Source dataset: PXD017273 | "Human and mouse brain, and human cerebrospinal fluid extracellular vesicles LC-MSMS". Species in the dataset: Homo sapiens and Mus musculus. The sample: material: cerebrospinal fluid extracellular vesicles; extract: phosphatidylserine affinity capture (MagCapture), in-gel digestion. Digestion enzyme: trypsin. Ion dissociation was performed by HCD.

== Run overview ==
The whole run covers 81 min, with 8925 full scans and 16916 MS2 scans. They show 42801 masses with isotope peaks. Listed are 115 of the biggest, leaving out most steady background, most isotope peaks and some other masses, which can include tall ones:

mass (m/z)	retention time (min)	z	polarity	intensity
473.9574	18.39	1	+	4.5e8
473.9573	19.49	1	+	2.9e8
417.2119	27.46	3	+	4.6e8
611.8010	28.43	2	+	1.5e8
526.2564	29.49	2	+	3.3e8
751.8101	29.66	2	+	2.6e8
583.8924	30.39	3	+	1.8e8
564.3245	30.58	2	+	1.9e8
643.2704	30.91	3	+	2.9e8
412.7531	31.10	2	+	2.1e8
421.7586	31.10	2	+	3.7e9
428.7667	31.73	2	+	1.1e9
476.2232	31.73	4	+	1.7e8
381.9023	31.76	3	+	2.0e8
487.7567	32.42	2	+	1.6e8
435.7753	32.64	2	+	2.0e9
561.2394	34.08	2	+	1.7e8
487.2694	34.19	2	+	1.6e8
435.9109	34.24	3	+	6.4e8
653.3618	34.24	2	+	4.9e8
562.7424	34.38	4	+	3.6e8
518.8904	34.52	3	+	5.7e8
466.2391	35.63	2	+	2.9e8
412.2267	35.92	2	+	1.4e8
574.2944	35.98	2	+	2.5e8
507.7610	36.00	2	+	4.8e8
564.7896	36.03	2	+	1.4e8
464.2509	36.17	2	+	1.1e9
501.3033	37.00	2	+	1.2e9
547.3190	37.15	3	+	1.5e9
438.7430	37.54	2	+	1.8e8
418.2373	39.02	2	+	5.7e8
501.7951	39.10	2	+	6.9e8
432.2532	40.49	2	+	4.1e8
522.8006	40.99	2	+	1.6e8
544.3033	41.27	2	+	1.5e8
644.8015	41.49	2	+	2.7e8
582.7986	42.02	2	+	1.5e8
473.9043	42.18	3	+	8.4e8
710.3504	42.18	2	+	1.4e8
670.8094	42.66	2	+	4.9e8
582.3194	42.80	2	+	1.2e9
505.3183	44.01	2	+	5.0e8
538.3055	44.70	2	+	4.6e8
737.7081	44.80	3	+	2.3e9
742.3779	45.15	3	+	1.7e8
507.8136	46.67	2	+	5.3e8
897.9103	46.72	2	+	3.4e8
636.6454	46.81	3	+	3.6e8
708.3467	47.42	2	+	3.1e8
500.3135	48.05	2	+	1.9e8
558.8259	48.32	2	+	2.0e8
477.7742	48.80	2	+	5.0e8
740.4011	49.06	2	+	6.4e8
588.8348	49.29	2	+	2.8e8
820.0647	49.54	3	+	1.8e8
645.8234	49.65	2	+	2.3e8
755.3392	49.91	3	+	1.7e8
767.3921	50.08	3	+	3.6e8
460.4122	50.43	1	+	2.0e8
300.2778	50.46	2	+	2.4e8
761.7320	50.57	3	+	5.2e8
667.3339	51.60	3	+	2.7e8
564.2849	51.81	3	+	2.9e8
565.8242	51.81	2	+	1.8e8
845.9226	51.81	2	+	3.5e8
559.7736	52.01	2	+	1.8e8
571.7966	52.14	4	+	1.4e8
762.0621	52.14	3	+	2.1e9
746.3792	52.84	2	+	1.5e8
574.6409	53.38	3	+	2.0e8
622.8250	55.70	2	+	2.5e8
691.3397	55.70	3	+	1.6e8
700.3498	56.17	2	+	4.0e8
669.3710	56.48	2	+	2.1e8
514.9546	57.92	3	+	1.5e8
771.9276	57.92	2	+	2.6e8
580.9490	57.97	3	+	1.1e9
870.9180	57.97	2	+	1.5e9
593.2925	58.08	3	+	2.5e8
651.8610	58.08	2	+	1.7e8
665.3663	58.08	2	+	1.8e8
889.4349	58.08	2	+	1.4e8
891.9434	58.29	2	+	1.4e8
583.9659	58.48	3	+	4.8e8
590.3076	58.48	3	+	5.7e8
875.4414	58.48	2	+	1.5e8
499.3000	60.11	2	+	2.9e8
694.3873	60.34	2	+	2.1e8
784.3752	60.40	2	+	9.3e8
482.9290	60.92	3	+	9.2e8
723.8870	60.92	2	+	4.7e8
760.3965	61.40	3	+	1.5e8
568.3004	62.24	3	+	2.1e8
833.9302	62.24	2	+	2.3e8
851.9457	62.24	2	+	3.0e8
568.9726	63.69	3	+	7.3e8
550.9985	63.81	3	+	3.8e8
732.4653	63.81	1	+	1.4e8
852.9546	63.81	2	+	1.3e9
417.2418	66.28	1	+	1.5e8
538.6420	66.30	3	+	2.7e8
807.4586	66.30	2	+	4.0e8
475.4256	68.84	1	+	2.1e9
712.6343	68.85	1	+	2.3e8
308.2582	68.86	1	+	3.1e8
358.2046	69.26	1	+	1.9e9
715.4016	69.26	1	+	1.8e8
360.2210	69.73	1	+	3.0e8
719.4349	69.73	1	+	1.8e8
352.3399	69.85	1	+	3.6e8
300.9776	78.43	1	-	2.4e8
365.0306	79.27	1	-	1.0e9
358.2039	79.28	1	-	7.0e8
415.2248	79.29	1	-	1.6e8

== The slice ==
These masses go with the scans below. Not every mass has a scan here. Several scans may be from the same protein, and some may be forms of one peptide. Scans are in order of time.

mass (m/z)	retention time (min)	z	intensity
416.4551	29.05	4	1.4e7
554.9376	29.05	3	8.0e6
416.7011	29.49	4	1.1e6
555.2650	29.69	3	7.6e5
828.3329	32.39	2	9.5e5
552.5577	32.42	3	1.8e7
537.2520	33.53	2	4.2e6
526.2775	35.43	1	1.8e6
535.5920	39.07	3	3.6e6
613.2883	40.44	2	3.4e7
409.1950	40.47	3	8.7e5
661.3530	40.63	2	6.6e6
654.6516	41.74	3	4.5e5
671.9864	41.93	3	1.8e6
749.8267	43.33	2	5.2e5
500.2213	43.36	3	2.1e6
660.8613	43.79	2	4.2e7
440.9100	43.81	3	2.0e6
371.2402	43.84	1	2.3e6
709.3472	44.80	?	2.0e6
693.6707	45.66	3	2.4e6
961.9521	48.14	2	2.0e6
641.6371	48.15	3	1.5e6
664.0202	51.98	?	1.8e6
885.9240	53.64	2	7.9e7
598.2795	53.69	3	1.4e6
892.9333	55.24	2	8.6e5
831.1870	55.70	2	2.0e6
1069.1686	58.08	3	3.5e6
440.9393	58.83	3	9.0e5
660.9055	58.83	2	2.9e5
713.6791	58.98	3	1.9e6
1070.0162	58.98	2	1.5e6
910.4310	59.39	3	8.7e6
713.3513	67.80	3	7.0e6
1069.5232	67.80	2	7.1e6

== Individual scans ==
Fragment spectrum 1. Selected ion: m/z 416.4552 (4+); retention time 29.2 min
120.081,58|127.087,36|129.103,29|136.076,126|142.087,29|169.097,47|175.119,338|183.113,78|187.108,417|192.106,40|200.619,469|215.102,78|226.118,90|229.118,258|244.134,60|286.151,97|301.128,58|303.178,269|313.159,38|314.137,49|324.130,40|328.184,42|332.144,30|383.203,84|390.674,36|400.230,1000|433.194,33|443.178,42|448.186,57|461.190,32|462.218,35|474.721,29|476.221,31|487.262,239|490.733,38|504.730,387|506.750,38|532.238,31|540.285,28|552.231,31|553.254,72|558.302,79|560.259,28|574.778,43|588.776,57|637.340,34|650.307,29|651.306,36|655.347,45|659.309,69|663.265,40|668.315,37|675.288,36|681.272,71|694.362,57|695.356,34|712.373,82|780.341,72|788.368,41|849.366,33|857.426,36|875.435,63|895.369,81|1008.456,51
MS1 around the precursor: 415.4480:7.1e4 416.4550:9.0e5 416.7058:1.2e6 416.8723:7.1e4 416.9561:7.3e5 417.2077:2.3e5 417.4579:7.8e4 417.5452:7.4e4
Interpreted peaks: 175.119 = y(1) +R | 303.178 = y(2) +Q | 400.230 = y(3) +P | 200.619 = y(3)(2+) | 487.262 = y(4) +S | 244.134 = y(4)(2+) | 558.302 = y(5) +A | 655.347 = y(6) +P | 712.373 = y(7) +G | 875.435 = y(8) +Y | 506.750 = y(9)(2+) +H | 668.315 = y(12)(2+) +EGH | 229.118 = b(2) +ID | 328.184 = b(3) +V | 651.306 = b(6) +EGH | 788.368 = b(7) +H | 476.221 = b(8)(2+) +Y | 1008.456 = b(9) +G | 504.730 = b(9)(2+) | 553.254 = b(10)(2+) +P | 588.776 = b(11)(2+) +A | 286.151 = y(2)-NH3 | 383.203 = y(3)-NH3 | 192.106 = y(3)-NH3(2+) | 540.285 = y(5)-H2O | 637.340 = y(6)-H2O | 694.362 = y(7)-H2O | 695.356 = y(7)-NH3 | 857.426 = y(8)-H2O | 659.309 = y(12)-H2O(2+) | 169.097 = internal PA | 187.108 = internal DV-CO | 215.102 = internal DV | 226.118 = internal PQ | 301.128 = internal HY | 324.130 = internal EGH | 332.144 = internal GHH | 461.190 = internal EGHH | 136.076 = imm Y
Match: IDVEGHHYGPASPQR
Match probability: 0.99
Close rivals: none found
Protein: Glycerophosphocholine cholinephosphodiesterase ENPP6 (ENPP6, Q6UWR7)

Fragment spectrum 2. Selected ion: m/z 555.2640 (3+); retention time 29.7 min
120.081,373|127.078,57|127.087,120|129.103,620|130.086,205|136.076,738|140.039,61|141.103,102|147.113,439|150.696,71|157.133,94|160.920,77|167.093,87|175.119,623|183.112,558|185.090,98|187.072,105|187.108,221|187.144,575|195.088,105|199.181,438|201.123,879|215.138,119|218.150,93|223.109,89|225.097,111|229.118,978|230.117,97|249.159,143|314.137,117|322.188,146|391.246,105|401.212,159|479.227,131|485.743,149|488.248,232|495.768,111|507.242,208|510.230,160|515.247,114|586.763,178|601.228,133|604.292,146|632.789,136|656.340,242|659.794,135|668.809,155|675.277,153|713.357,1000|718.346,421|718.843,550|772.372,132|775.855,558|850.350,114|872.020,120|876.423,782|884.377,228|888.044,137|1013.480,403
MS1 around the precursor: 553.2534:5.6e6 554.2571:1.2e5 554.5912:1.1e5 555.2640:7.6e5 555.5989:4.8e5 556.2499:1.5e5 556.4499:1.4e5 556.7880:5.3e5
Against scan 1, this peptide measures about 0.98 Da heavier. Recurring here: scan 1's b(2) and y(1). Shifted by that mass: that scan's y(3) to 401.212, y(4) to 488.248, y(6) to 656.340, y(7) to 713.357, y(8) to 876.423.
Interpreted peaks: 175.119 = y(1) +R | 401.212 = y(3) +PQ(+0.98) | 488.248 = y(4) +S | 656.340 = y(6) +PA | 713.357 = y(7) +G | 876.423 = y(8) +Y | 1013.480 = y(9) +H | 507.242 = y(9)(2+) | 604.292 = y(11)(2+) +GH | 668.809 = y(12)(2+) +E | 718.346 = y(13)(2+) +V | 479.227 = y(13)(3+) | 775.855 = y(14)(2+) +D | 229.118 = b(2) +ID | 659.794 = y(12)-H2O(2+) | 201.123 = a(2) | 167.093 = internal GH-CO | 187.072 = internal EG | 195.088 = internal GH | 314.137 = internal SPQ(+0.98) | 136.076 = imm Y | 718.843 = y(13)(2+) M+1
Match: IDVEGHHYGPASPQ(+0.98)R
Match probability: 0.98
Close rivals: none found
Protein: Glycerophosphocholine cholinephosphodiesterase ENPP6 (ENPP6, Q6UWR7)

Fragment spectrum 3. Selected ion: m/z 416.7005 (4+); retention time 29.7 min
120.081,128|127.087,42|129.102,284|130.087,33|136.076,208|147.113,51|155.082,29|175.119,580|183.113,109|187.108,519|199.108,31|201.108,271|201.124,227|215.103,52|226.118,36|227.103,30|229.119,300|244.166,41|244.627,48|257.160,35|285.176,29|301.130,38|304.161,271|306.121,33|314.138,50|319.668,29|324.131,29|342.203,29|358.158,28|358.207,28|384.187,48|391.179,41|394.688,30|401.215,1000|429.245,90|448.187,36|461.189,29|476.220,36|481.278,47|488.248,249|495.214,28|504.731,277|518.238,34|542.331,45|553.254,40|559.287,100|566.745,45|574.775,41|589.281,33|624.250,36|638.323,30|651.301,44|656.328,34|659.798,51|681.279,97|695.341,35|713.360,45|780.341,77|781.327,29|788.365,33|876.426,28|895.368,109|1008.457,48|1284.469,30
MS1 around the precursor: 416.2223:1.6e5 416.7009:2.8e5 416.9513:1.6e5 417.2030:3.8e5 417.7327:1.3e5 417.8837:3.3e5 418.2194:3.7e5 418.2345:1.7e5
The same neutral mass as scan 2, in a different charge state and at about the same time. The peaks in common include scan 2's b(2), y(1), y(3), y(4), y(6), y(7) and y(8).
Interpreted peaks: 175.119 = y(1) +R | 304.161 = y(2) +Q(+0.98) | 401.215 = y(3) +P | 201.108 = y(3)(2+) | 488.248 = y(4) +S | 244.627 = y(4)(2+) | 559.287 = y(5) +A | 656.328 = y(6) +P | 713.360 = y(7) +G | 876.426 = y(8) +Y | 384.187 = y(10)(3+) +HH | 229.119 = b(2) +ID | 788.365 = b(7) | 394.688 = b(7)(2+) | 476.220 = b(8)(2+) +Y | 1008.457 = b(9) +G | 504.731 = b(9)(2+) | 553.254 = b(10)(2+) +P | 638.323 = y(6)-H2O | 319.668 = y(6)-H2O(2+) | 695.341 = y(7)-H2O | 659.798 = y(12)-H2O(2+) | 201.124 = a(2) | 127.087 = internal GP-CO | 155.082 = internal GP | 187.108 = internal DV-CO | 199.108 = internal PQ(+0.98)-CO | 215.103 = internal DV | 226.118 = internal GPA | 227.103 = internal PQ(+0.98) | 301.130 = internal HY | 306.121 = internal EGH-H2O | 324.131 = internal EGH | 461.189 = internal EGHH | 495.214 = internal GHHY | 136.076 = imm Y
Match: IDVEGHHYGPASPQ(+0.98)R
Match probability: 0.98
Close rivals: none found
Protein: Glycerophosphocholine cholinephosphodiesterase ENPP6 (ENPP6, Q6UWR7)

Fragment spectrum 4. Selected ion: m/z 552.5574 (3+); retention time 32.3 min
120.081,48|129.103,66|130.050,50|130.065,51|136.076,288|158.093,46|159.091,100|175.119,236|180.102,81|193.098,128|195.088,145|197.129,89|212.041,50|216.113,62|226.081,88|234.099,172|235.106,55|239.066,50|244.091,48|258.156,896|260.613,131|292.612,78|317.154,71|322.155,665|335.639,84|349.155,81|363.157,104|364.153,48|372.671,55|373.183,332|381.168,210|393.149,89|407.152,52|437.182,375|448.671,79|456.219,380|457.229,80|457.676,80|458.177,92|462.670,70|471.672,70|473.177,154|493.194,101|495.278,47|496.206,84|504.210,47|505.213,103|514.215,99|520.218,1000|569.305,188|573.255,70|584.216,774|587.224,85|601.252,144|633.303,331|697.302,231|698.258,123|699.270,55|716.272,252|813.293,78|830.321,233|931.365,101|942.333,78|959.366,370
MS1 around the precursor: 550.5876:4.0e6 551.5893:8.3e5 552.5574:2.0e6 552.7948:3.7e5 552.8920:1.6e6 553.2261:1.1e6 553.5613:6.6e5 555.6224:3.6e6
Interpreted peaks: 175.119 = y(1) +R | 322.155 = y(2) +M(+15.99) | 437.182 = y(3) +D | 584.216 = y(4) +M(+15.99) | 292.612 = y(4)(2+) | 697.302 = y(5) +L | 349.155 = y(5)(2+) | 381.168 = b(3) +GWH | 601.252 = b(5) +GY | 830.321 = b(7) +DN | 959.366 = b(8) +E | 158.093 = y(1)-NH3 | 258.156 = y(2)-CH4SO | 373.183 = y(3)-CH4SO | 520.218 = y(4)-CH4SO | 260.613 = y(4)-CH4SO(2+) | 633.303 = y(5)-CH4SO | 317.154 = y(5)-CH4SO(2+) | 363.157 = b(3)-H2O | 813.293 = b(7)-NH3 | 407.152 = b(7)-NH3(2+) | 942.333 = b(8)-NH3 | 471.672 = b(8)-NH3(2+) | 216.113 = a(2) | 573.255 = a(5) | 931.365 = a(8) | 195.088 = internal HG | 226.081 = internal NE-H2O | 244.091 = internal NE | 473.177 = internal HGYD | 504.210 = internal NELM(+15.99) | 136.076 = imm Y | 159.091 = imm W
Match: GWHGYDNELM(+15.99)DM(+15.99)R
Match probability: 0.99
Close rivals: none found
Protein: Glycerophosphocholine cholinephosphodiesterase ENPP6 (ENPP6, Q6UWR7)

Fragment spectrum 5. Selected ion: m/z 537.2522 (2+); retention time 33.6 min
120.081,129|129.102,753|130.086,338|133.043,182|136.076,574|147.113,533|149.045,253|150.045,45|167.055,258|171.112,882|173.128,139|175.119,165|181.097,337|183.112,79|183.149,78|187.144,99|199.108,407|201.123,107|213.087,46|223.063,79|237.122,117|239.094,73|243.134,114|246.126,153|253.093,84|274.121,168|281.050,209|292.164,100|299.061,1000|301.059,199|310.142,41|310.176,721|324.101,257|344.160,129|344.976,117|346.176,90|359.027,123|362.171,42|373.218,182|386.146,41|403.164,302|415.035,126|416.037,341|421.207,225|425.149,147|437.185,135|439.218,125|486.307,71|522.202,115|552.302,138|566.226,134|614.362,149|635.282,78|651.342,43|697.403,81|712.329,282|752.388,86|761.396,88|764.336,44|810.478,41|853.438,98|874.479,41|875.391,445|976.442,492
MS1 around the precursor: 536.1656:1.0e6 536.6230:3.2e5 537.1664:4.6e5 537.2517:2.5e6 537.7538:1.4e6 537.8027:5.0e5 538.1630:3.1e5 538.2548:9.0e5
Interpreted peaks: 147.113 = y(1) +K | 310.176 = y(2) +Y | 439.218 = y(3) +E | 552.302 = y(4) +L | 712.329 = y(5) +C(+57.02) | 875.391 = y(6) +Y | 976.442 = y(7) +T | 199.108 = b(2) +PT | 362.171 = b(3) +Y | 522.202 = b(4) +C(+57.02) | 635.282 = b(5) +L | 129.102 = y(1)-H2O | 130.086 = y(1)-NH3 | 292.164 = y(2)-H2O | 421.207 = y(3)-H2O | 181.097 = b(2)-H2O | 344.160 = b(3)-H2O | 171.112 = a(2) | 243.134 = internal LE | 246.126 = internal C(+57.02)L-CO | 274.121 = internal C(+57.02)L | 324.101 = internal YC(+57.02) | 403.164 = internal C(+57.02)LE | 425.149 = internal TYC(+57.02) | 437.185 = internal YC(+57.02)L | 566.226 = internal YC(+57.02)LE | 133.043 = imm C(cam) | 136.076 = imm Y
Match: PTYC(+57.02)LEYK
Match probability: 0.99
Close rivals: none found
Protein: Glycerophosphocholine cholinephosphodiesterase ENPP6 (ENPP6, Q6UWR7)

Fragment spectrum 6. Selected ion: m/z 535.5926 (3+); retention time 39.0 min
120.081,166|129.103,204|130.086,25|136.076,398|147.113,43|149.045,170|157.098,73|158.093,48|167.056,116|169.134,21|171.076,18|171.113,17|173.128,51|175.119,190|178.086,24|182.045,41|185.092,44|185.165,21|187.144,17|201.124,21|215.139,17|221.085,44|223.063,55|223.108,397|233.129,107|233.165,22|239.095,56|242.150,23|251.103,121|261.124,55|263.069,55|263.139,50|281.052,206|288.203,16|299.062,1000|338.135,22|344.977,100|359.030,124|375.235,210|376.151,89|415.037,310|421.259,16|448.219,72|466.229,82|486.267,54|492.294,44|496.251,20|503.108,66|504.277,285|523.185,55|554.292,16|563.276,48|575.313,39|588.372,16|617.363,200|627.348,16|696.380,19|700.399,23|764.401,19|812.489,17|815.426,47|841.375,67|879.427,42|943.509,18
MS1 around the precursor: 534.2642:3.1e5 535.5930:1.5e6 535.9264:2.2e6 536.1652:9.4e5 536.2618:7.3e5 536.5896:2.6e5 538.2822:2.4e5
Interpreted peaks: 175.119 = y(1) +R | 288.203 = y(2) +I | 375.235 = y(3) +S | 504.277 = y(4) +E | 617.363 = y(5) +L | 764.401 = y(6) +M(+15.99) | 879.427 = y(7) +D | 466.229 = b(4) | 563.276 = b(5) +P | 841.375 = b(7) +YD | 158.093 = y(1)-NH3 | 486.267 = y(4)-H2O | 700.399 = y(6)-CH4SO | 815.426 = y(7)-CH4SO | 448.219 = b(4)-H2O | 338.135 = internal SYS | 376.151 = internal PYD | 523.185 = internal PYDM(+15.99) | 136.076 = imm Y
Match: KSYSPYDM(+15.99)LESIR
Match probability: 0.99
Close rivals: none found
Protein: Annexin A2 (ANXA2, P07355) (or a close relative)

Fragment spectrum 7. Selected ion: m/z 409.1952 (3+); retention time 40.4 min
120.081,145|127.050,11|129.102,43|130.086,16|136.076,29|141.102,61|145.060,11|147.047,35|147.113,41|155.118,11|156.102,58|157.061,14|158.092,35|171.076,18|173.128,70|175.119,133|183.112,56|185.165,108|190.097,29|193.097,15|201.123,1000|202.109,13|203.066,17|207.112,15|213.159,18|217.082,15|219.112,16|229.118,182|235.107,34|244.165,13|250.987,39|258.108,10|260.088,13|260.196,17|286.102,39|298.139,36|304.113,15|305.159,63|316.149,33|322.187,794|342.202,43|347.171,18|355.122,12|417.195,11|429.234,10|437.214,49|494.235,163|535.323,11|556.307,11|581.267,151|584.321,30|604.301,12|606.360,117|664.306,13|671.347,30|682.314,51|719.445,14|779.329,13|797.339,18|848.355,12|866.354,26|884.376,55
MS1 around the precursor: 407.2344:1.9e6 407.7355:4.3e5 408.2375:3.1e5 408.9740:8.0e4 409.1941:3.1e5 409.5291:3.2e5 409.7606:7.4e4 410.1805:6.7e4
Interpreted peaks: 175.119 = y(1) +R | 322.187 = y(2) +F | 437.214 = y(3) +D | 219.112 = y(3)(2+) | 494.235 = y(4) +G | 581.267 = y(5) +S | 682.314 = y(6) +T | 797.339 = y(7) +D | 884.376 = y(8) +S | 229.118 = b(2) +DI | 342.202 = b(3) +I | 429.234 = b(4) +S | 158.092 = y(1)-NH3 | 305.159 = y(2)-NH3 | 664.306 = y(6)-H2O | 779.329 = y(7)-H2O | 201.123 = a(2) | 127.050 = internal SG-H2O | 145.060 = internal SG | 203.066 = internal SD | 217.082 = internal DT | 260.088 = internal SGD | 286.102 = internal SDT-H2O | 298.139 = internal ISD-H2O | 304.113 = internal SDT | 316.149 = internal ISD | 417.195 = internal ISDT | 120.081 = imm F
Match: DIISDTSGDFR
Match probability: 0.99
Close rivals: none found
Protein: Annexin A2 (ANXA2, P07355) (or a close relative)

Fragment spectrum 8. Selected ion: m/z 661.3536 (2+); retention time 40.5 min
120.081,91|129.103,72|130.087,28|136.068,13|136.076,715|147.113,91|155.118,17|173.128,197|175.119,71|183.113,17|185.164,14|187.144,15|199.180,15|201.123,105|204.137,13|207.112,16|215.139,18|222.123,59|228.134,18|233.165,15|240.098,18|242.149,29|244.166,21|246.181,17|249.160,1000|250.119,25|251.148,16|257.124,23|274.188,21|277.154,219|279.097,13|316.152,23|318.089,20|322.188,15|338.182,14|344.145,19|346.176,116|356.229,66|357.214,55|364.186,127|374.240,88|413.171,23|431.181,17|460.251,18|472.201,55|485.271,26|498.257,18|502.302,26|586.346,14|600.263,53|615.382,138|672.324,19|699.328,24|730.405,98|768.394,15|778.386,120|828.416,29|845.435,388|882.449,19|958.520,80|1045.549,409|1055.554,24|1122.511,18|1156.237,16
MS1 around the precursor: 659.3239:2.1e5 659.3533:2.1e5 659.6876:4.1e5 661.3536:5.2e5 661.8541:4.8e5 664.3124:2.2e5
Interpreted peaks: 147.113 = y(1) +K | 246.181 = y(2) +V | 374.240 = y(3) +Q | 502.302 = y(4) +Q | 615.382 = y(5) +L | 730.405 = y(6) +D | 845.435 = y(7) +N(+0.98) | 958.520 = y(8) +L | 1045.549 = y(9) +S | 277.154 = b(2) +YI | 364.186 = b(3) +S | 129.103 = y(1)-H2O | 130.087 = y(1)-NH3 | 356.229 = y(3)-H2O | 357.214 = y(3)-NH3 | 485.271 = y(4)-NH3 | 828.416 = y(7)-NH3 | 346.176 = b(3)-H2O | 249.160 = a(2) | 173.128 = internal IS-CO | 183.113 = internal IS-H2O | 201.123 = internal IS | 228.134 = internal QV | 242.149 = internal LQ | 257.124 = internal QQ | 316.152 = internal SLN(+0.98) | 344.145 = internal LN(+0.98)D | 472.201 = internal N(+0.98)DLQ | 136.076 = imm Y
Match: YISLN(+0.98)DLQQVK
Match probability: 0.99
Close rivals: none found
Protein: Glycerophosphocholine cholinephosphodiesterase ENPP6 (ENPP6, Q6UWR7)

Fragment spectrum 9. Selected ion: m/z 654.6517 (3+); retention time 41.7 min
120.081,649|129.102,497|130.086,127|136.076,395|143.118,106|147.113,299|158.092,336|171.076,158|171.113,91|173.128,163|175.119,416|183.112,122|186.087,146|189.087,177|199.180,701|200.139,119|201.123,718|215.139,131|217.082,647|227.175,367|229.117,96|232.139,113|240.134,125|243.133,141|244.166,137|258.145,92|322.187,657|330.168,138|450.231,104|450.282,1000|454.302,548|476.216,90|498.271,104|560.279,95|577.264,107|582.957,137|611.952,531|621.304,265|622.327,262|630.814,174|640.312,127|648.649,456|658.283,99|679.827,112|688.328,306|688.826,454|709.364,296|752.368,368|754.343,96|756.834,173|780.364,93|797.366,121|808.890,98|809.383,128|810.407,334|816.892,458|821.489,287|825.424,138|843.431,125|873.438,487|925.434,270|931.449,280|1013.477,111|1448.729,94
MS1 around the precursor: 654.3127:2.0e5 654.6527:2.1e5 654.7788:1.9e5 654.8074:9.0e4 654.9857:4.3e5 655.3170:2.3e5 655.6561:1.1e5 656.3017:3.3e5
Interpreted peaks: 147.113 = y(1) +K | 450.282 = y(3) +FR | 622.327 = y(5) +GD | 709.364 = y(6) +S | 810.407 = y(7) +T | 925.434 = y(8) +D | 688.328 = y(12)(2+) | 752.368 = y(13)(2+) +K | 816.892 = y(14)(2+) +E | 873.438 = y(15)(2+) +L | 217.082 = b(2) +TD | 330.168 = b(3) +L | 756.834 = b(14)(2+) | 129.102 = y(1)-H2O | 130.086 = y(1)-NH3 | 189.087 = a(2) | 648.649 = precursor-H2O(3+) | 120.081 = imm F | 688.826 = y(12)(2+) M+1
Match: TDLEKDIISDTSGDFRK and a sodium ion in place of a proton (+21.982 Da), position not fixed by the fragments
Match probability: 0.90
Close rivals: none found
Protein: Annexin A2 (ANXA2, P07355) (or a close relative)

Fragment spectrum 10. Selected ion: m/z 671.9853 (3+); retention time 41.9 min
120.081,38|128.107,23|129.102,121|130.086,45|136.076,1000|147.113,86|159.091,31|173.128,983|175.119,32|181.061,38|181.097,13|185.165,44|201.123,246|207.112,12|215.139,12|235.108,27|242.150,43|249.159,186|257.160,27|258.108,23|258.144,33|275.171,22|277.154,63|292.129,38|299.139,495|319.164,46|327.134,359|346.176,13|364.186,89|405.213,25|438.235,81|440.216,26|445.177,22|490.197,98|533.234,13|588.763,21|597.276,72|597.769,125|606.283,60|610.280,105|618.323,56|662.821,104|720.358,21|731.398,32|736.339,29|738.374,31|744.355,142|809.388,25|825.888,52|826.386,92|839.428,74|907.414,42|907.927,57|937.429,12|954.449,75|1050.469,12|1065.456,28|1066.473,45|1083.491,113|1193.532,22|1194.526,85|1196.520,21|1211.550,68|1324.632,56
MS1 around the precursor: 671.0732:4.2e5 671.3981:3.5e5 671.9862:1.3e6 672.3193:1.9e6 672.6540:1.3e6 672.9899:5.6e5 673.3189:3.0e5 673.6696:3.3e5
Interpreted peaks: 147.113 = y(1) +K | 275.171 = y(2) +Q | 438.235 = y(3) +Y | 610.280 = y(5) +GD | 738.374 = y(6) +K | 839.428 = y(7) +T | 954.449 = y(8) +D | 1083.491 = y(9) +Q(+0.98) | 1211.550 = y(10) +Q | 606.283 = y(10)(2+) | 1324.632 = y(11) +I | 662.821 = y(11)(2+) | 744.355 = y(12)(2+) +Y | 825.888 = y(13)(2+) +Y | 907.414 = y(14)(2+) +Y | 201.123 = b(2) +SL | 364.186 = b(3) +Y | 129.102 = y(1)-H2O | 130.086 = y(1)-NH3 | 257.160 = y(2)-H2O | 258.144 = y(2)-NH3 | 720.358 = y(6)-H2O | 937.429 = y(8)-NH3 | 1066.473 = y(9)-NH3 | 1193.532 = y(10)-H2O | 1194.526 = y(10)-NH3 | 597.276 = y(10)-H2O(2+) | 597.769 = y(10)-NH3(2+) | 346.176 = b(3)-H2O | 173.128 = a(2) | 242.150 = internal IQ | 249.159 = internal LY-CO | 258.108 = internal QQ(+0.98) | 277.154 = internal LY | 292.129 = internal YQ | 299.139 = internal YY-CO | 327.134 = internal YY | 405.213 = internal YIQ | 440.216 = internal LYY | 490.197 = internal YYY | 136.076 = imm Y | 826.386 = y(13)(2+) M+1
Match: SLYYYIQQ(+0.98)DTKGDYQK
Match probability: 0.98
Close rivals: none found
Protein: Annexin A2 (ANXA2, P07355) (or a close relative)

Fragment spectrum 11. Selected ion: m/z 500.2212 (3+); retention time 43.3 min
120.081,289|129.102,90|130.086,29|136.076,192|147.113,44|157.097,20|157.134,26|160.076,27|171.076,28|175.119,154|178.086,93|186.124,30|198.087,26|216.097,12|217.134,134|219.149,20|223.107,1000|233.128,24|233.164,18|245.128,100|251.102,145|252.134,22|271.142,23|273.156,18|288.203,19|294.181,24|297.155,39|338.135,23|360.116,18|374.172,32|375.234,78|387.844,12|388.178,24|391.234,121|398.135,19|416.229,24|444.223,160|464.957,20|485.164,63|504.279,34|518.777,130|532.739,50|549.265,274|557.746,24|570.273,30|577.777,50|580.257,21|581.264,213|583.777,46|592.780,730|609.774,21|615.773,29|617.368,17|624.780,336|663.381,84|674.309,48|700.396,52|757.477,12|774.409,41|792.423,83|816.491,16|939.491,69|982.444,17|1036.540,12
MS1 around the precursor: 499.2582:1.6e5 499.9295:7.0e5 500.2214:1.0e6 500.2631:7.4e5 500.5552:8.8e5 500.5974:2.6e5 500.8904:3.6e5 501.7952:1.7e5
Compared with scan 6, the neutral mass is about 106.11 Da lighter. Shared peaks include that scan's y(1), y(2), y(3), y(4) and y(5).
Interpreted peaks: 175.119 = y(1) +R | 288.203 = y(2) +I | 375.234 = y(3) +S | 504.279 = y(4) +E | 617.368 = y(5) +L | 532.739 = y(8)(2+) +YD(+21.98)M(+15.99) | 581.264 = y(9)(2+) +P | 387.844 = y(9)(3+) | 624.780 = y(10)(2+) +S | 251.102 = b(2) +SY | 338.135 = b(3) +S | 700.396 = y(6)-CH4SO | 549.265 = y(9)-CH4SO(2+) | 592.780 = y(10)-CH4SO(2+) | 615.773 = y(10)-H2O(2+) | 223.107 = a(2) | 398.135 = internal PYD(+21.98) | 485.164 = internal SPYD(+21.98) | 136.076 = imm Y
Match: SYSPYDM(+15.99)LESIR + a sodium ion in place of a proton (+21.982 Da) (site open)
Match probability: 0.90
Close rivals: none found
Protein: Annexin A2 (ANXA2, P07355) (or a close relative)

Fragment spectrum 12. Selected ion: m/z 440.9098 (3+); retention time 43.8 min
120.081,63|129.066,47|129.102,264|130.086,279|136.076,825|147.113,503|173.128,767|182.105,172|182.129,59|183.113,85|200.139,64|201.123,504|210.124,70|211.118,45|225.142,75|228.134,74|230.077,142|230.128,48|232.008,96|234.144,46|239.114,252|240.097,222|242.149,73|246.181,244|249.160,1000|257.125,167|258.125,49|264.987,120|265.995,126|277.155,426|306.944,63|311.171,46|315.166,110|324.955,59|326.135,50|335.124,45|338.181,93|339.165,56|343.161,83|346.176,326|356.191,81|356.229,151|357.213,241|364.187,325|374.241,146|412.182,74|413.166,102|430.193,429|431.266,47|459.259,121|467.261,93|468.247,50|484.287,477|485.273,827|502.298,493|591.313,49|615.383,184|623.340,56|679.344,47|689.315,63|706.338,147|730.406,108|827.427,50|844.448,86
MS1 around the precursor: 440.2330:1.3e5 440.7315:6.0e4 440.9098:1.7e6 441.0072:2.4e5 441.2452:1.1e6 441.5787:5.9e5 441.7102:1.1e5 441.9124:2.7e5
Relative to scan 8, the neutral mass is about 0.99 Da lighter. The peaks in common include scan 8's b(2), b(3), y(1), y(2), y(3), y(4), y(5) and y(6). Moved by the same mass: that scan's y(7) to 844.448.
Interpreted peaks: 147.113 = y(1) +K | 246.181 = y(2) +V | 374.241 = y(3) +Q | 502.298 = y(4) +Q | 615.383 = y(5) +L | 730.406 = y(6) +D | 844.448 = y(7) +N | 277.155 = b(2) +YI | 364.187 = b(3) +S | 591.313 = b(5) +LN | 706.338 = b(6) +D | 129.102 = y(1)-H2O | 130.086 = y(1)-NH3 | 356.229 = y(3)-H2O | 357.213 = y(3)-NH3 | 484.287 = y(4)-H2O | 485.273 = y(4)-NH3 | 827.427 = y(7)-NH3 | 346.176 = b(3)-H2O | 459.259 = b(4)-H2O | 689.315 = b(6)-NH3 | 249.160 = a(2) | 173.128 = internal IS-CO | 183.113 = internal IS-H2O | 200.139 = internal LN-CO | 201.123 = internal IS | 228.134 = internal LN | 230.077 = internal ND | 242.149 = internal LQ | 257.125 = internal QQ | 315.166 = internal SLN | 343.161 = internal LND | 356.191 = internal QQV | 430.193 = internal SLND | 136.076 = imm Y
Match: YISLNDLQQVK
Match probability: 0.99
Close rivals: none found
Protein: Glycerophosphocholine cholinephosphodiesterase ENPP6 (ENPP6, Q6UWR7)

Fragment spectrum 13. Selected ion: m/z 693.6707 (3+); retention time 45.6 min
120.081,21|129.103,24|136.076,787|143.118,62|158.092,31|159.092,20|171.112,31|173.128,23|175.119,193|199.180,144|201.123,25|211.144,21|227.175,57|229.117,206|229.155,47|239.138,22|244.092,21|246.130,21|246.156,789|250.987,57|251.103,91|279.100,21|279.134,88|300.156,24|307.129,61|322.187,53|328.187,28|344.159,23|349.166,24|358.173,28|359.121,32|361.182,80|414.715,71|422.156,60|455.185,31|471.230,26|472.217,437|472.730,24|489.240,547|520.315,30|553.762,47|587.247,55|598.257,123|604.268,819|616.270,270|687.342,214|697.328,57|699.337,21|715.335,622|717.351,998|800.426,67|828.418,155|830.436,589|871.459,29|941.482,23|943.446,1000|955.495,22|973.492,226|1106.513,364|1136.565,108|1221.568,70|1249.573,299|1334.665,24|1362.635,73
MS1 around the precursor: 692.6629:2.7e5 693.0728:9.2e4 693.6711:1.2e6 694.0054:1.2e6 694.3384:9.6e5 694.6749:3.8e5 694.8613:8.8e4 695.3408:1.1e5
Interpreted peaks: 175.119 = y(1) +R | 246.156 = y(2) +A | 361.182 = y(3) +D | 489.240 = y(4) +Q | 604.268 = y(5) +D | 717.351 = y(6) +I | 830.436 = y(7) +L | 973.492 = y(8) +E(+14.02) | 1136.565 = y(9) +Y | 472.217 = b(4) | 616.270 = b(6) +GS | 715.335 = b(7) +V | 358.173 = b(7)(2+) | 828.418 = b(8) +I | 414.715 = b(8)(2+) | 943.446 = b(9) +D | 1106.513 = b(10) +Y | 553.762 = b(10)(2+) | 1249.573 = b(11) +E(+14.02) | 158.092 = y(1)-NH3 | 344.159 = y(3)-NH3 | 471.230 = y(4)-H2O | 587.247 = y(5)-NH3 | 699.337 = y(6)-H2O | 455.185 = b(4)-NH3 | 598.257 = b(6)-H2O | 697.328 = b(7)-H2O | 349.166 = b(7)-H2O(2+) | 687.342 = a(7) | 800.426 = a(8) | 1221.568 = a(11) | 199.180 = internal LI-CO | 201.123 = internal ID-CO | 227.175 = internal LI | 229.117 = internal ID | 244.092 = internal DQ | 279.134 = internal YE(+14.02)-CO | 307.129 = internal YE(+14.02) | 328.187 = internal VID | 359.121 = internal DQD | 422.156 = internal DYE(+14.02) | 136.076 = imm Y
Match: RAEDGSVIDYE(+14.02)LIDQDAR
Match probability: 0.90
Close rivals: none found
Protein: Annexin A2 (ANXA2, P07355)

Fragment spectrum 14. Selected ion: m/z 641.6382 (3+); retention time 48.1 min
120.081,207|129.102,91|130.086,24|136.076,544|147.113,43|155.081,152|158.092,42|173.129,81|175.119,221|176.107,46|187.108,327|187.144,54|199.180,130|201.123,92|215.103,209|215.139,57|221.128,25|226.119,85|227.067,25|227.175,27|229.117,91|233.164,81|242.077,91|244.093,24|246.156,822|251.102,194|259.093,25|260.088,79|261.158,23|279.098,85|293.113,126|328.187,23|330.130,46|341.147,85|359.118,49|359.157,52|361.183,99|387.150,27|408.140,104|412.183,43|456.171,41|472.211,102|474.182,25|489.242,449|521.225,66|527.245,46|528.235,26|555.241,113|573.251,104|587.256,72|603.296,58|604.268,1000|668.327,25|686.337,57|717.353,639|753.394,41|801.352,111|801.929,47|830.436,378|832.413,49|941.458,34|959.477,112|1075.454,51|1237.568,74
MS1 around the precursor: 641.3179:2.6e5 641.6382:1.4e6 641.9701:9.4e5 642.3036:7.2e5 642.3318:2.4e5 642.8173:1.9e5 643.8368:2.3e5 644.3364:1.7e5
Relative to scan 13, this peptide measures about 156.10 Da lighter. Shared peaks include scan 13's y(1), y(2), y(3), y(4), y(5), y(6) and y(7).
Interpreted peaks: 175.119 = y(1) +R | 246.156 = y(2) +A | 361.183 = y(3) +D | 489.242 = y(4) +Q | 604.268 = y(5) +D | 717.353 = y(6) +I | 830.436 = y(7) +L | 959.477 = y(8) +E | 1237.568 = y(10) +DY | 215.103 = b(2) +AE(+14.02) | 330.130 = b(3) +D | 387.150 = b(4) +G | 474.182 = b(5) +S | 573.251 = b(6) +V | 686.337 = b(7) +I | 158.092 = y(1)-NH3 | 472.211 = y(4)-NH3 | 456.171 = b(5)-H2O | 555.241 = b(6)-H2O | 668.327 = b(7)-H2O | 1075.454 = b(10)-H2O | 187.108 = a(2) | 359.157 = a(4) | 199.180 = internal LI-CO | 201.123 = internal ID-CO | 227.175 = internal LI | 229.117 = internal ID | 242.077 = internal DGS-H2O | 244.093 = internal DQ | 251.102 = internal DY-CO | 259.093 = internal E(+14.02)D | 260.088 = internal DGS | 279.098 = internal DY | 293.113 = internal YE | 328.187 = internal VID | 359.118 = internal DQD | 408.140 = internal DYE | 521.225 = internal IDYE | 136.076 = imm Y
Match: AE(+14.02)DGSVIDYELIDQDAR
Match probability: 0.90
Close rivals: none found
Protein: Annexin A2 (ANXA2, P07355)

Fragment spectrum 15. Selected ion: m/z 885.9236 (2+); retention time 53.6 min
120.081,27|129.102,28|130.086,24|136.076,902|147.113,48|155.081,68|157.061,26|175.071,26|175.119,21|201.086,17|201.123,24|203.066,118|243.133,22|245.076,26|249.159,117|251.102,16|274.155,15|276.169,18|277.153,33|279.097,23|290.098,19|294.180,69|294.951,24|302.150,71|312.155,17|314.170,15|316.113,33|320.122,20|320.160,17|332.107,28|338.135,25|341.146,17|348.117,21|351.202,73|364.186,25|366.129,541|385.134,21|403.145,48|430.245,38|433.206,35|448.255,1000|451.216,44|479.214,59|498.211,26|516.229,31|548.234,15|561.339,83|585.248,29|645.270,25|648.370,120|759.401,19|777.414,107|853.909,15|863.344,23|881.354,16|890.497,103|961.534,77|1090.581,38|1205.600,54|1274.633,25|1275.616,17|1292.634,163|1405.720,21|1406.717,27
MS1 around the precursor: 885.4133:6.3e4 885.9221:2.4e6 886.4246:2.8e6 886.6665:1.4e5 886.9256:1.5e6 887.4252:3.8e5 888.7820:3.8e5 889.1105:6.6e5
Interpreted peaks: 147.113 = y(1) +K | 294.180 = y(2) +F | 351.202 = y(3) +G | 448.255 = y(4) +P | 561.339 = y(5) +L | 648.370 = y(6) +S | 777.414 = y(7) +E | 890.497 = y(8) +L | 961.534 = y(9) +A | 1090.581 = y(10) +E | 1205.600 = y(11) +D | 1292.634 = y(12) +S | 1405.720 = y(13) +I | 203.066 = b(2) +SD | 366.129 = b(3) +Y | 479.214 = b(4) +I | 881.354 = b(8) | 129.102 = y(1)-H2O | 130.086 = y(1)-NH3 | 276.169 = y(2)-H2O | 277.153 = y(2)-NH3 | 430.245 = y(4)-H2O | 759.401 = y(7)-H2O | 1274.633 = y(12)-H2O | 1275.616 = y(12)-NH3 | 348.117 = b(3)-H2O | 548.234 = b(5)-H2O | 863.344 = b(8)-H2O | 175.071 = a(2) | 338.135 = a(3) | 451.216 = a(4) | 155.081 = internal PG | 201.086 = internal EA | 201.123 = internal IS | 243.133 = internal LE | 245.076 = internal DE | 251.102 = internal DY-CO | 279.097 = internal DY | 302.150 = internal PGF | 314.170 = internal EAL | 316.113 = internal DEA | 332.107 = internal SDE | 364.186 = internal YIS | 403.145 = internal SDEA | 120.081 = imm F | 136.076 = imm Y | 1406.717 = y(13) M+1
Match: SDYISDEALESLPGFK
Match probability: 0.99
Close rivals: none found
Protein: Glycerophosphocholine cholinephosphodiesterase ENPP6 (ENPP6, Q6UWR7)

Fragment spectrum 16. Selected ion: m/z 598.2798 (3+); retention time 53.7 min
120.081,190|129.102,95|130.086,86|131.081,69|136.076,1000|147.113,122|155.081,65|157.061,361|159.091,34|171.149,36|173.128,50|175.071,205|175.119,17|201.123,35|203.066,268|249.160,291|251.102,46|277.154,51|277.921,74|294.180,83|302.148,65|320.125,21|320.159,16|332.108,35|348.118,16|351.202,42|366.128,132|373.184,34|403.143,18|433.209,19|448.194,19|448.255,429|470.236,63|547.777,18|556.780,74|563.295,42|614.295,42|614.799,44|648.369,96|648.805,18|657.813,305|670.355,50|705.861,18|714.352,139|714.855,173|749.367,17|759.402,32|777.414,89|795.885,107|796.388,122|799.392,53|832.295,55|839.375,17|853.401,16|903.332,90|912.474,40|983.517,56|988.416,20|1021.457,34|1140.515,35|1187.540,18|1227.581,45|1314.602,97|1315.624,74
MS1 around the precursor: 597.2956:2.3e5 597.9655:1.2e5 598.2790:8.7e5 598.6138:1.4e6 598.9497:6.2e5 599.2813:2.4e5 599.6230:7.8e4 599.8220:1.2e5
Relative to scan 15, the neutral mass is about 21.98 Da heavier. Recurring here: scan 15's b(2), b(3), y(1), y(2), y(3), y(4) and y(6). Moved by the same mass: that scan's y(7) to 799.392, y(8) to 912.474, y(9) to 983.517, y(11) to 1227.581, y(12) to 1314.602.
Interpreted peaks: 147.113 = y(1) +K | 294.180 = y(2) +F | 351.202 = y(3) +G | 448.255 = y(4) +P | 648.369 = y(6) +SL | 799.392 = y(7) +E(+21.98) | 912.474 = y(8) +L | 983.517 = y(9) +A | 556.780 = y(10)(2+) +E | 1227.581 = y(11) +D | 614.295 = y(11)(2+) | 1314.602 = y(12) +S | 657.813 = y(12)(2+) | 714.352 = y(13)(2+) +I | 795.885 = y(14)(2+) +Y | 853.401 = y(15)(2+) +D | 203.066 = b(2) +SD | 366.128 = b(3) +Y | 129.102 = y(1)-H2O | 130.086 = y(1)-NH3 | 277.154 = y(2)-NH3 | 547.777 = y(10)-H2O(2+) | 648.805 = y(12)-H2O(2+) | 348.118 = b(3)-H2O | 175.071 = a(2) | 155.081 = internal PG | 173.128 = internal IS-CO | 201.123 = internal IS | 302.148 = internal PGF | 332.108 = internal SDE | 403.143 = internal SDEA | 120.081 = imm F | 136.076 = imm Y | 614.799 = y(11)(2+) M+1 | 714.855 = y(13)(2+) M+1 | 796.388 = y(14)(2+) M+1
Match: SDYISDEALESLPGFK, carrying a sodium ion in place of a proton (+21.982 Da) at an undetermined site
Match probability: 0.90
Close rivals: none found
Protein: Glycerophosphocholine cholinephosphodiesterase ENPP6 (ENPP6, Q6UWR7)

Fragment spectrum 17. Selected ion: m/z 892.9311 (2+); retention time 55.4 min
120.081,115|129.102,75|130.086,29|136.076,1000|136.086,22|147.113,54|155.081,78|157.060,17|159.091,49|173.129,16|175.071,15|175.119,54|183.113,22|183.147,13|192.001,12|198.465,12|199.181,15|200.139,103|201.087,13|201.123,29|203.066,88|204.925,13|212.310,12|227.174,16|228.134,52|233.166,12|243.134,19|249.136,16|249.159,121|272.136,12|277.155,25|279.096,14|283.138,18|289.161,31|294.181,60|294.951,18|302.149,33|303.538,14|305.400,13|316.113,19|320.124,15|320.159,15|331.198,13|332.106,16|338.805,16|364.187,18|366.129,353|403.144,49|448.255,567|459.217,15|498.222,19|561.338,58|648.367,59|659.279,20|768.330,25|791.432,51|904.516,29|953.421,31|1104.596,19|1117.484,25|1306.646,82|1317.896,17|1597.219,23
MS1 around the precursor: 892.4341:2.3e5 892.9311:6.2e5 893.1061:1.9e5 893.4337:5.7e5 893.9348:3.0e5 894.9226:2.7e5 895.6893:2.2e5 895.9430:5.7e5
Relative to scan 15, this peptide measures about 14.02 Da heavier. Shared peaks include that scan's b(2), b(3), y(1), y(2), y(4), y(5) and y(6). Shifted by that mass: scan 15's y(7) to 791.432, y(8) to 904.516, y(10) to 1104.596, y(12) to 1306.646.
Interpreted peaks: 147.113 = y(1) +K | 294.181 = y(2) +F | 448.255 = y(4) +PG | 561.338 = y(5) +L | 648.367 = y(6) +S | 791.432 = y(7) +E(+14.02) | 904.516 = y(8) +L | 1104.596 = y(10) +EA | 1306.646 = y(12) +SD | 203.066 = b(2) +SD | 366.129 = b(3) +Y | 129.102 = y(1)-H2O | 130.086 = y(1)-NH3 | 277.155 = y(2)-NH3 | 175.071 = a(2) | 155.081 = internal PG | 173.129 = internal IS-CO | 183.113 = internal IS-H2O | 201.087 = internal EA | 201.123 = internal IS | 279.096 = internal DY | 302.149 = internal PGF | 316.113 = internal DEA | 332.106 = internal SDE | 364.187 = internal YIS | 403.144 = internal SDEA | 120.081 = imm F | 136.076 = imm Y
Match: SDYISDEALE(+14.02)SLPGFK
Match probability: 0.90
Close rivals: none found
Protein: Glycerophosphocholine cholinephosphodiesterase ENPP6 (ENPP6, Q6UWR7)

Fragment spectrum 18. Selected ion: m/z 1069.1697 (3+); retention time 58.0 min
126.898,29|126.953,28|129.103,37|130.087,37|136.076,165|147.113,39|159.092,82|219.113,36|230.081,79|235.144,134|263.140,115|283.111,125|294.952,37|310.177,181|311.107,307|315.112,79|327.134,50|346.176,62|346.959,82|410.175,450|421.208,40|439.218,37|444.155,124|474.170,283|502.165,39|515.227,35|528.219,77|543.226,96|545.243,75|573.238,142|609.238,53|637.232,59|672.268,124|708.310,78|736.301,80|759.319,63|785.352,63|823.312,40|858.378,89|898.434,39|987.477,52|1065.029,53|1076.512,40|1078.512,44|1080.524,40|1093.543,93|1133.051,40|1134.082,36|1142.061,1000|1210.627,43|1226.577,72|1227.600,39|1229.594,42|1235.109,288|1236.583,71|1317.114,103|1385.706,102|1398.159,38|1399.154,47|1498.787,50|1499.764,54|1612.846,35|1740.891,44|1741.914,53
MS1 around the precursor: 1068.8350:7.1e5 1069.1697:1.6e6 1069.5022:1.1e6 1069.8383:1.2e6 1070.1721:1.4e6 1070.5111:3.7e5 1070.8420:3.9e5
Interpreted peaks: 147.113 = y(1) +K | 310.177 = y(2) +Y | 439.218 = y(3) +E | 1229.594 = y(9) | 1385.706 = y(11) +GV | 1498.787 = y(12) +L | 1740.891 = y(14) +EI | 1065.029 = y(17)(2+) +C(+57.02)EV | 1093.543 = y(18)(2+) +G | 1142.061 = y(19)(2+) +P | 1235.109 = y(20)(2+) +W | 1398.159 = y(22)(2+) +YY | 263.140 = b(2) +VY | 410.175 = b(3) +M(+15.99) | 573.238 = b(4) +Y | 736.301 = b(5) +Y | 129.103 = y(1)-H2O | 130.087 = y(1)-NH3 | 421.208 = y(3)-H2O | 858.378 = y(6)-NH3 | 1133.051 = y(19)-H2O(2+) | 1226.577 = y(20)-NH3(2+) | 346.176 = b(3)-CH4SO | 235.144 = a(2) | 545.243 = a(4) | 708.310 = a(5) | 283.111 = internal YM(+15.99)-CO | 311.107 = internal YM(+15.99) | 315.112 = internal PGC(+57.02) | 327.134 = internal YY | 444.155 = internal PGC(+57.02)E | 474.170 = internal YM(+15.99)Y | 543.226 = internal PGC(+57.02)EV | 637.232 = internal YM(+15.99)YY | 672.268 = internal PGC(+57.02)EVE | 136.076 = imm Y | 159.092 = imm W
Match: VYM(+15.99)YYWPGC(+57.02)EVEILGVRPTYC(+57.02)LEYK via the M+1 peak
Match probability: 0.99
Close rivals: none found
Protein: Glycerophosphocholine cholinephosphodiesterase ENPP6 (ENPP6, Q6UWR7)

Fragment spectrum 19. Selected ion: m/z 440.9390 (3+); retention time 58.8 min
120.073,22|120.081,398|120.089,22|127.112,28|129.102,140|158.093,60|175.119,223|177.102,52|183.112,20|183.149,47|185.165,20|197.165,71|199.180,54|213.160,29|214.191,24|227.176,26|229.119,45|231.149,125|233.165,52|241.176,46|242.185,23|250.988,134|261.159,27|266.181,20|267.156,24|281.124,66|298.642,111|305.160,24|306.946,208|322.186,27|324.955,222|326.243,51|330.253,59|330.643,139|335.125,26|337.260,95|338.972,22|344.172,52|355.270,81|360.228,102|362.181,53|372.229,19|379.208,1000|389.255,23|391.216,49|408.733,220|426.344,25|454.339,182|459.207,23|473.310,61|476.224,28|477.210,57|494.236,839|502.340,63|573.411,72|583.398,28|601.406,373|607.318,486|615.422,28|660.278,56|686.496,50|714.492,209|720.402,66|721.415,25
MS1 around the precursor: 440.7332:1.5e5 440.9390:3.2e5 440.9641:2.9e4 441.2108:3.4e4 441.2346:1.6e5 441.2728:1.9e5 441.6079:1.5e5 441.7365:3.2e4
Interpreted peaks: 175.119 = y(1) +R | 322.186 = y(2) +F | 379.208 = y(3) +G | 494.236 = y(4) +D | 607.318 = y(5) +L | 720.402 = y(6) +L | 242.185 = b(2) +KL | 355.270 = b(3) +L | 454.339 = b(4) +V | 601.406 = b(5) +F | 714.492 = b(6) +L | 158.093 = y(1)-NH3 | 305.160 = y(2)-NH3 | 362.181 = y(3)-NH3 | 476.224 = y(4)-H2O | 477.210 = y(4)-NH3 | 337.260 = b(3)-H2O | 583.398 = b(5)-H2O | 214.191 = a(2) | 426.344 = a(4) | 573.411 = a(5) | 686.496 = a(6) | 185.165 = internal LV-CO | 199.180 = internal LL-CO | 213.160 = internal LV | 227.176 = internal LL | 229.119 = internal LD | 233.165 = internal FL-CO | 261.159 = internal FL | 326.243 = internal LLV | 360.228 = internal LVF | 473.310 = internal LLVF | 120.081 = imm F
Match: KLLVFLLDGFR
Match probability: 0.99
Close rivals: none found
Protein: Glycerophosphocholine cholinephosphodiesterase ENPP6 (ENPP6, Q6UWR7)

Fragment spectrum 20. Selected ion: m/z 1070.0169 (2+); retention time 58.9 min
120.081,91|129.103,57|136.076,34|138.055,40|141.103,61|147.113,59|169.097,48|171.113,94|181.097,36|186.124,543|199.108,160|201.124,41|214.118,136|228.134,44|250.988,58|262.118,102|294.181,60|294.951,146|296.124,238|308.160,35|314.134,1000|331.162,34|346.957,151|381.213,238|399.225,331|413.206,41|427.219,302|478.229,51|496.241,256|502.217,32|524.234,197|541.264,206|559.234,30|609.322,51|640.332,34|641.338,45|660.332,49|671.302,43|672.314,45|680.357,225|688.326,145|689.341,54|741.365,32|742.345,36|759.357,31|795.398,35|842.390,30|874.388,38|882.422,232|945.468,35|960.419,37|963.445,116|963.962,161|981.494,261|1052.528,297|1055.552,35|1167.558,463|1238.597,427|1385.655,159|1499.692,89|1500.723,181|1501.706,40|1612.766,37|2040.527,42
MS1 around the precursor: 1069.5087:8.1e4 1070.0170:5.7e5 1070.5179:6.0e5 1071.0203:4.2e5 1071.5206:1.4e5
Interpreted peaks: 147.113 = y(1) +K | 294.181 = y(2) +F | 381.213 = y(3) +S | 496.241 = y(4) +D | 609.322 = y(5) +L | 680.357 = y(6) +A | 795.398 = y(7) +D | 882.422 = y(8) +S | 981.494 = y(9) +V | 1052.528 = y(10) +A | 1167.558 = y(11) +N(+0.98) | 1238.597 = y(12) +A | 1385.655 = y(13) +F | 1499.692 = y(14) +N | 1612.766 = y(15) +I | 963.445 = y(18)(2+) +PTD | 214.118 = b(2) +NV | 640.332 = b(6) | 129.103 = y(1)-H2O | 478.229 = y(4)-H2O | 186.124 = a(2) | 171.113 = internal AV | 181.097 = internal PT-H2O | 199.108 = internal PT | 228.134 = internal IN | 262.118 = internal NF | 296.124 = internal PTD-H2O | 314.134 = internal PTD | 413.206 = internal VPTD | 427.219 = internal PTDI | 541.264 = internal PTDIN | 688.326 = internal PTDINF | 120.081 = imm F
Match: NVPTDINFAN(+0.98)AVSDALDSFK
Match probability: 0.99
Close rivals: none found
Protein: Glycerophosphocholine cholinephosphodiesterase ENPP6 (ENPP6, Q6UWR7)

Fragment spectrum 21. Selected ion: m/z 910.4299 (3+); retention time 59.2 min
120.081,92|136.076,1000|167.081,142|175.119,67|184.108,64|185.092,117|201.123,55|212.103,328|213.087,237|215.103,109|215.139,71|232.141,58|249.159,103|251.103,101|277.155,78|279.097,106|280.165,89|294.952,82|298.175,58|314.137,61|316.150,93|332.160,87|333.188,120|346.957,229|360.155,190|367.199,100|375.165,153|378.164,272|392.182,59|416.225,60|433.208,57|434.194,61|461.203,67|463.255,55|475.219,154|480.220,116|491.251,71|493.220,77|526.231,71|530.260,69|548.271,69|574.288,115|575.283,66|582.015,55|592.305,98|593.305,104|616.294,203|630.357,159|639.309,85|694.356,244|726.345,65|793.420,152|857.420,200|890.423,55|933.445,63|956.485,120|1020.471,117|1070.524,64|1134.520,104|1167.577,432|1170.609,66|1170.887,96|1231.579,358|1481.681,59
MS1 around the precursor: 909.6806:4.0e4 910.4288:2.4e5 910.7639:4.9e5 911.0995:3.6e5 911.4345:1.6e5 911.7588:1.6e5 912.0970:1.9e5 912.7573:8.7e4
Interpreted peaks: 175.119 = y(1) +R | 232.141 = y(2) +G | 333.188 = y(3) +T | 480.220 = y(4) +M(+15.99) | 593.305 = y(5) +L | 694.356 = y(6) +T | 857.420 = y(7) +Y | 1020.471 = y(8) +Y | 1134.520 = y(9) +N | 1231.579 = y(10) +P | 616.294 = y(10)(2+) | 1481.681 = y(12) +SY | 215.103 = b(2) +VD | 378.164 = b(3) +Y | 491.251 = b(4) +L | 592.305 = b(5) +T | 416.225 = y(4)-CH4SO | 630.357 = y(6)-CH4SO | 793.420 = y(7)-CH4SO | 956.485 = y(8)-CH4SO | 1070.524 = y(9)-CH4SO | 1167.577 = y(20)-H2O(2+) | 360.155 = b(3)-H2O | 574.288 = b(5)-H2O | 933.445 = b(8)-H2O | 463.255 = a(4) | 167.081 = internal PS-H2O | 184.108 = internal PN-CO | 185.092 = internal PS | 201.123 = internal SL | 212.103 = internal PN | 213.087 = internal PD | 215.139 = internal LT | 249.159 = internal YL-CO | 251.103 = internal SY | 277.155 = internal YL | 279.097 = internal DY | 280.165 = internal PSL-H2O | 298.175 = internal PSL | 314.137 = internal TPD | 332.160 = internal FPS | 375.165 = internal YPN | 392.182 = internal DYL | 461.203 = internal TPDF | 548.271 = internal PSLSY | 120.081 = imm F | 136.076 = imm Y
Match: VDYLTPDFPSLSYPNYYTLM(+15.99)TGR
Match probability: 0.99
Close rivals: none found
Protein: Glycerophosphocholine cholinephosphodiesterase ENPP6 (ENPP6, Q6UWR7)

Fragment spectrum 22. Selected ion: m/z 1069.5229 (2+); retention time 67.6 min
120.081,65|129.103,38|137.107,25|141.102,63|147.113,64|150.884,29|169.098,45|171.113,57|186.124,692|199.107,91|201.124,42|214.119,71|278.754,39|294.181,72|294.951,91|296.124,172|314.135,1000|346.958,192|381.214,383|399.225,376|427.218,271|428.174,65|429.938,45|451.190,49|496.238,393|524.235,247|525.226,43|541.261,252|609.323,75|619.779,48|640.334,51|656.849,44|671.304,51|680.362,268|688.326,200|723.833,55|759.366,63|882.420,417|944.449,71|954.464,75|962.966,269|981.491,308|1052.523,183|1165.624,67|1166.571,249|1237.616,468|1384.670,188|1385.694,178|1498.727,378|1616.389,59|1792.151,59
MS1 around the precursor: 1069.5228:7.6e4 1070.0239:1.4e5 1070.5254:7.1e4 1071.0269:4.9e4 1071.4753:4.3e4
Against scan 20, the neutral mass is about 0.99 Da lighter. Recurring here: that scan's y(2), y(3), y(4), y(5), y(6), y(8), y(9) and y(10). Moved by the same mass, divided by the ion's charge: that scan's y(11) to 1166.571, y(12) to 1237.616, y(13) to 1384.670, y(14) to 1498.727, y(18)(2+) to 962.966.
Interpreted peaks: 147.113 = y(1) +K | 294.181 = y(2) +F | 381.214 = y(3) +S | 496.238 = y(4) +D | 609.323 = y(5) +L | 680.362 = y(6) +A | 882.420 = y(8) +SD | 981.491 = y(9) +V | 1052.523 = y(10) +A | 1166.571 = y(11) +N | 1237.616 = y(12) +A | 1384.670 = y(13) +F | 1498.727 = y(14) +N | 962.966 = y(18)(2+) | 214.119 = b(2) +NV | 640.334 = b(6) | 129.103 = y(1)-H2O | 954.464 = b(9)-H2O | 186.124 = a(2) | 171.113 = internal AV | 199.107 = internal PT | 296.124 = internal PTD-H2O | 314.135 = internal PTD | 427.218 = internal PTDI | 541.261 = internal PTDIN | 688.326 = internal PTDINF | 120.081 = imm F
Match: NVPTDINFANAVSDALDSFK
Match probability: 0.99
Close rivals: none found
Protein: Glycerophosphocholine cholinephosphodiesterase ENPP6 (ENPP6, Q6UWR7)

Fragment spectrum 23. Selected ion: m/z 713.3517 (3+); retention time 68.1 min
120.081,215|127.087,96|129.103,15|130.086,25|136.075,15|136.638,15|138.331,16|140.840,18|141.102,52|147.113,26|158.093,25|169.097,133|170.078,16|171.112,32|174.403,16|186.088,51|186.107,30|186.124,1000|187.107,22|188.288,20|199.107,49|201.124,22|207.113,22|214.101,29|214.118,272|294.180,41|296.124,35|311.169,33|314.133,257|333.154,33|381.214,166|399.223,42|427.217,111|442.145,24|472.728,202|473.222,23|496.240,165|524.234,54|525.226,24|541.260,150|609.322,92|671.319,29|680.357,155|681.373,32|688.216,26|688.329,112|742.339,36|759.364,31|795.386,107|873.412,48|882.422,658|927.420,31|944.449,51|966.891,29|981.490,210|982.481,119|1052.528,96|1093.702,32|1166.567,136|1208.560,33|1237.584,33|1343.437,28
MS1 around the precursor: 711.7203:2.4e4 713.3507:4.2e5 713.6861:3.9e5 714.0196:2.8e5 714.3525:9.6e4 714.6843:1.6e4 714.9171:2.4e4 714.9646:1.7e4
The same neutral mass as scan 22, at another charge. The peaks in common include scan 22's y(3), y(4), y(5), y(6), y(8), y(9), y(10) and y(11).
Interpreted peaks: 147.113 = y(1) +K | 294.180 = y(2) +F | 381.214 = y(3) +S | 496.240 = y(4) +D | 609.322 = y(5) +L | 680.357 = y(6) +A | 795.386 = y(7) +D | 882.422 = y(8) +S | 981.490 = y(9) +V | 1052.528 = y(10) +A | 1166.567 = y(11) +N | 1237.584 = y(12) +A | 214.118 = b(2) +NV | 311.169 = b(3) +P | 129.103 = y(1)-H2O | 130.086 = y(1)-NH3 | 186.124 = a(2) | 158.093 = internal AN-CO | 169.097 = internal VS-H2O | 171.112 = internal AV | 186.088 = internal AN | 187.107 = internal VS | 199.107 = internal PT | 296.124 = internal PTD-H2O | 314.133 = internal PTD | 333.154 = internal NFA | 427.217 = internal PTDI | 541.260 = internal PTDIN | 688.329 = internal PTDINF | 120.081 = imm F
Match: NVPTDINFANAVSDALDSFK
Match probability: 0.99
Close rivals: none found
Protein: Glycerophosphocholine cholinephosphodiesterase ENPP6 (ENPP6, Q6UWR7)

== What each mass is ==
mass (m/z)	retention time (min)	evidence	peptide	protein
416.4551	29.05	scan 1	IDVEGHHYGPASPQR	ENPP6
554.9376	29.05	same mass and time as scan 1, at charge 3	IDVEGHHYGPASPQR	ENPP6
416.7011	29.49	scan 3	IDVEGHHYGPASPQ(+0.98)R	ENPP6
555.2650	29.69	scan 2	IDVEGHHYGPASPQ(+0.98)R	ENPP6
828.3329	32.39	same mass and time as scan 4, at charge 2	GWHGYDNELM(+15.99)DM(+15.99)R	ENPP6
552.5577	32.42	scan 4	GWHGYDNELM(+15.99)DM(+15.99)R	ENPP6
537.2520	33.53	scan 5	PTYC(+57.02)LEYK	ENPP6
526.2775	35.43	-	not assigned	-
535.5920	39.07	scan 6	KSYSPYDM(+15.99)LESIR	ANXA2 (or a close relative)
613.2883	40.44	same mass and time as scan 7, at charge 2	DIISDTSGDFR	ANXA2 (or a close relative)
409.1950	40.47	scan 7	DIISDTSGDFR	ANXA2 (or a close relative)
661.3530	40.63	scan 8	YISLN(+0.98)DLQQVK	ENPP6
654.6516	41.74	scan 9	TDLEKDIISDTSGDFRK with a sodium ion in place of a proton (+21.982 Da); the site is not settled	ANXA2 (or a close relative)
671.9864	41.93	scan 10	SLYYYIQQ(+0.98)DTKGDYQK	ANXA2 (or a close relative)
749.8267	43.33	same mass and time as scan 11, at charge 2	SYSPYDM(+15.99)LESIR plus a sodium ion in place of a proton (+21.982 Da), site not determined	ANXA2 (or a close relative)
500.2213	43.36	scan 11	SYSPYDM(+15.99)LESIR, carrying a sodium ion in place of a proton (+21.982 Da) at an undetermined site	ANXA2 (or a close relative)
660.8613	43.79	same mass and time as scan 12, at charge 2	YISLNDLQQVK	ENPP6
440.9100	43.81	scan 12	YISLNDLQQVK	ENPP6
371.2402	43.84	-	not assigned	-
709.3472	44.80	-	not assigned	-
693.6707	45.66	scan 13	RAEDGSVIDYE(+14.02)LIDQDAR	ANXA2
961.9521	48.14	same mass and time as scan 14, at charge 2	AE(+14.02)DGSVIDYELIDQDAR	ANXA2
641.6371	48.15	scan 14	AE(+14.02)DGSVIDYELIDQDAR	ANXA2
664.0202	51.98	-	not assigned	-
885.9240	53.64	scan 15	SDYISDEALESLPGFK	ENPP6
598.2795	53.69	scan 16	SDYISDEALESLPGFK, carrying a sodium ion in place of a proton (+21.982 Da) at an undetermined site	ENPP6
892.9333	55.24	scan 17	SDYISDEALE(+14.02)SLPGFK	ENPP6
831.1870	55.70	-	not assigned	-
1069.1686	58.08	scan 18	VYM(+15.99)YYWPGC(+57.02)EVEILGVRPTYC(+57.02)LEYK via the M+1 peak	ENPP6
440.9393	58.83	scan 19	KLLVFLLDGFR	ENPP6
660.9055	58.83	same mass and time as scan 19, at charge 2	KLLVFLLDGFR	ENPP6
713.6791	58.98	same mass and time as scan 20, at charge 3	NVPTDINFAN(+0.98)AVSDALDSFK	ENPP6
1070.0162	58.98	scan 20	NVPTDINFAN(+0.98)AVSDALDSFK	ENPP6
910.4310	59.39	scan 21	VDYLTPDFPSLSYPNYYTLM(+15.99)TGR	ENPP6
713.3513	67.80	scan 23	NVPTDINFANAVSDALDSFK	ENPP6
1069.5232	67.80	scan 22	NVPTDINFANAVSDALDSFK	ENPP6

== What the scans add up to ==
- Scans 1, 2, 3, 4, 5, 8, 12, 15, 16, 17, 18, 19, 20, 21, 22 and 23: 9 peptides of Glycerophosphocholine cholinephosphodiesterase ENPP6 (ENPP6, Q6UWR7). These scans cover residues 25-51, 60-82, 134-178, 192-206, 258-268 and 352-364 of its 440 residues.
- Scans 6, 7, 9, 10, 11, 13 and 14: 7 peptides of Annexin A2 (ANXA2, P07355). These scans cover residues 153-169, 179-196, 233-245 and 314-329 of its 339 residues. 5 of the peptides could also come from a close relative.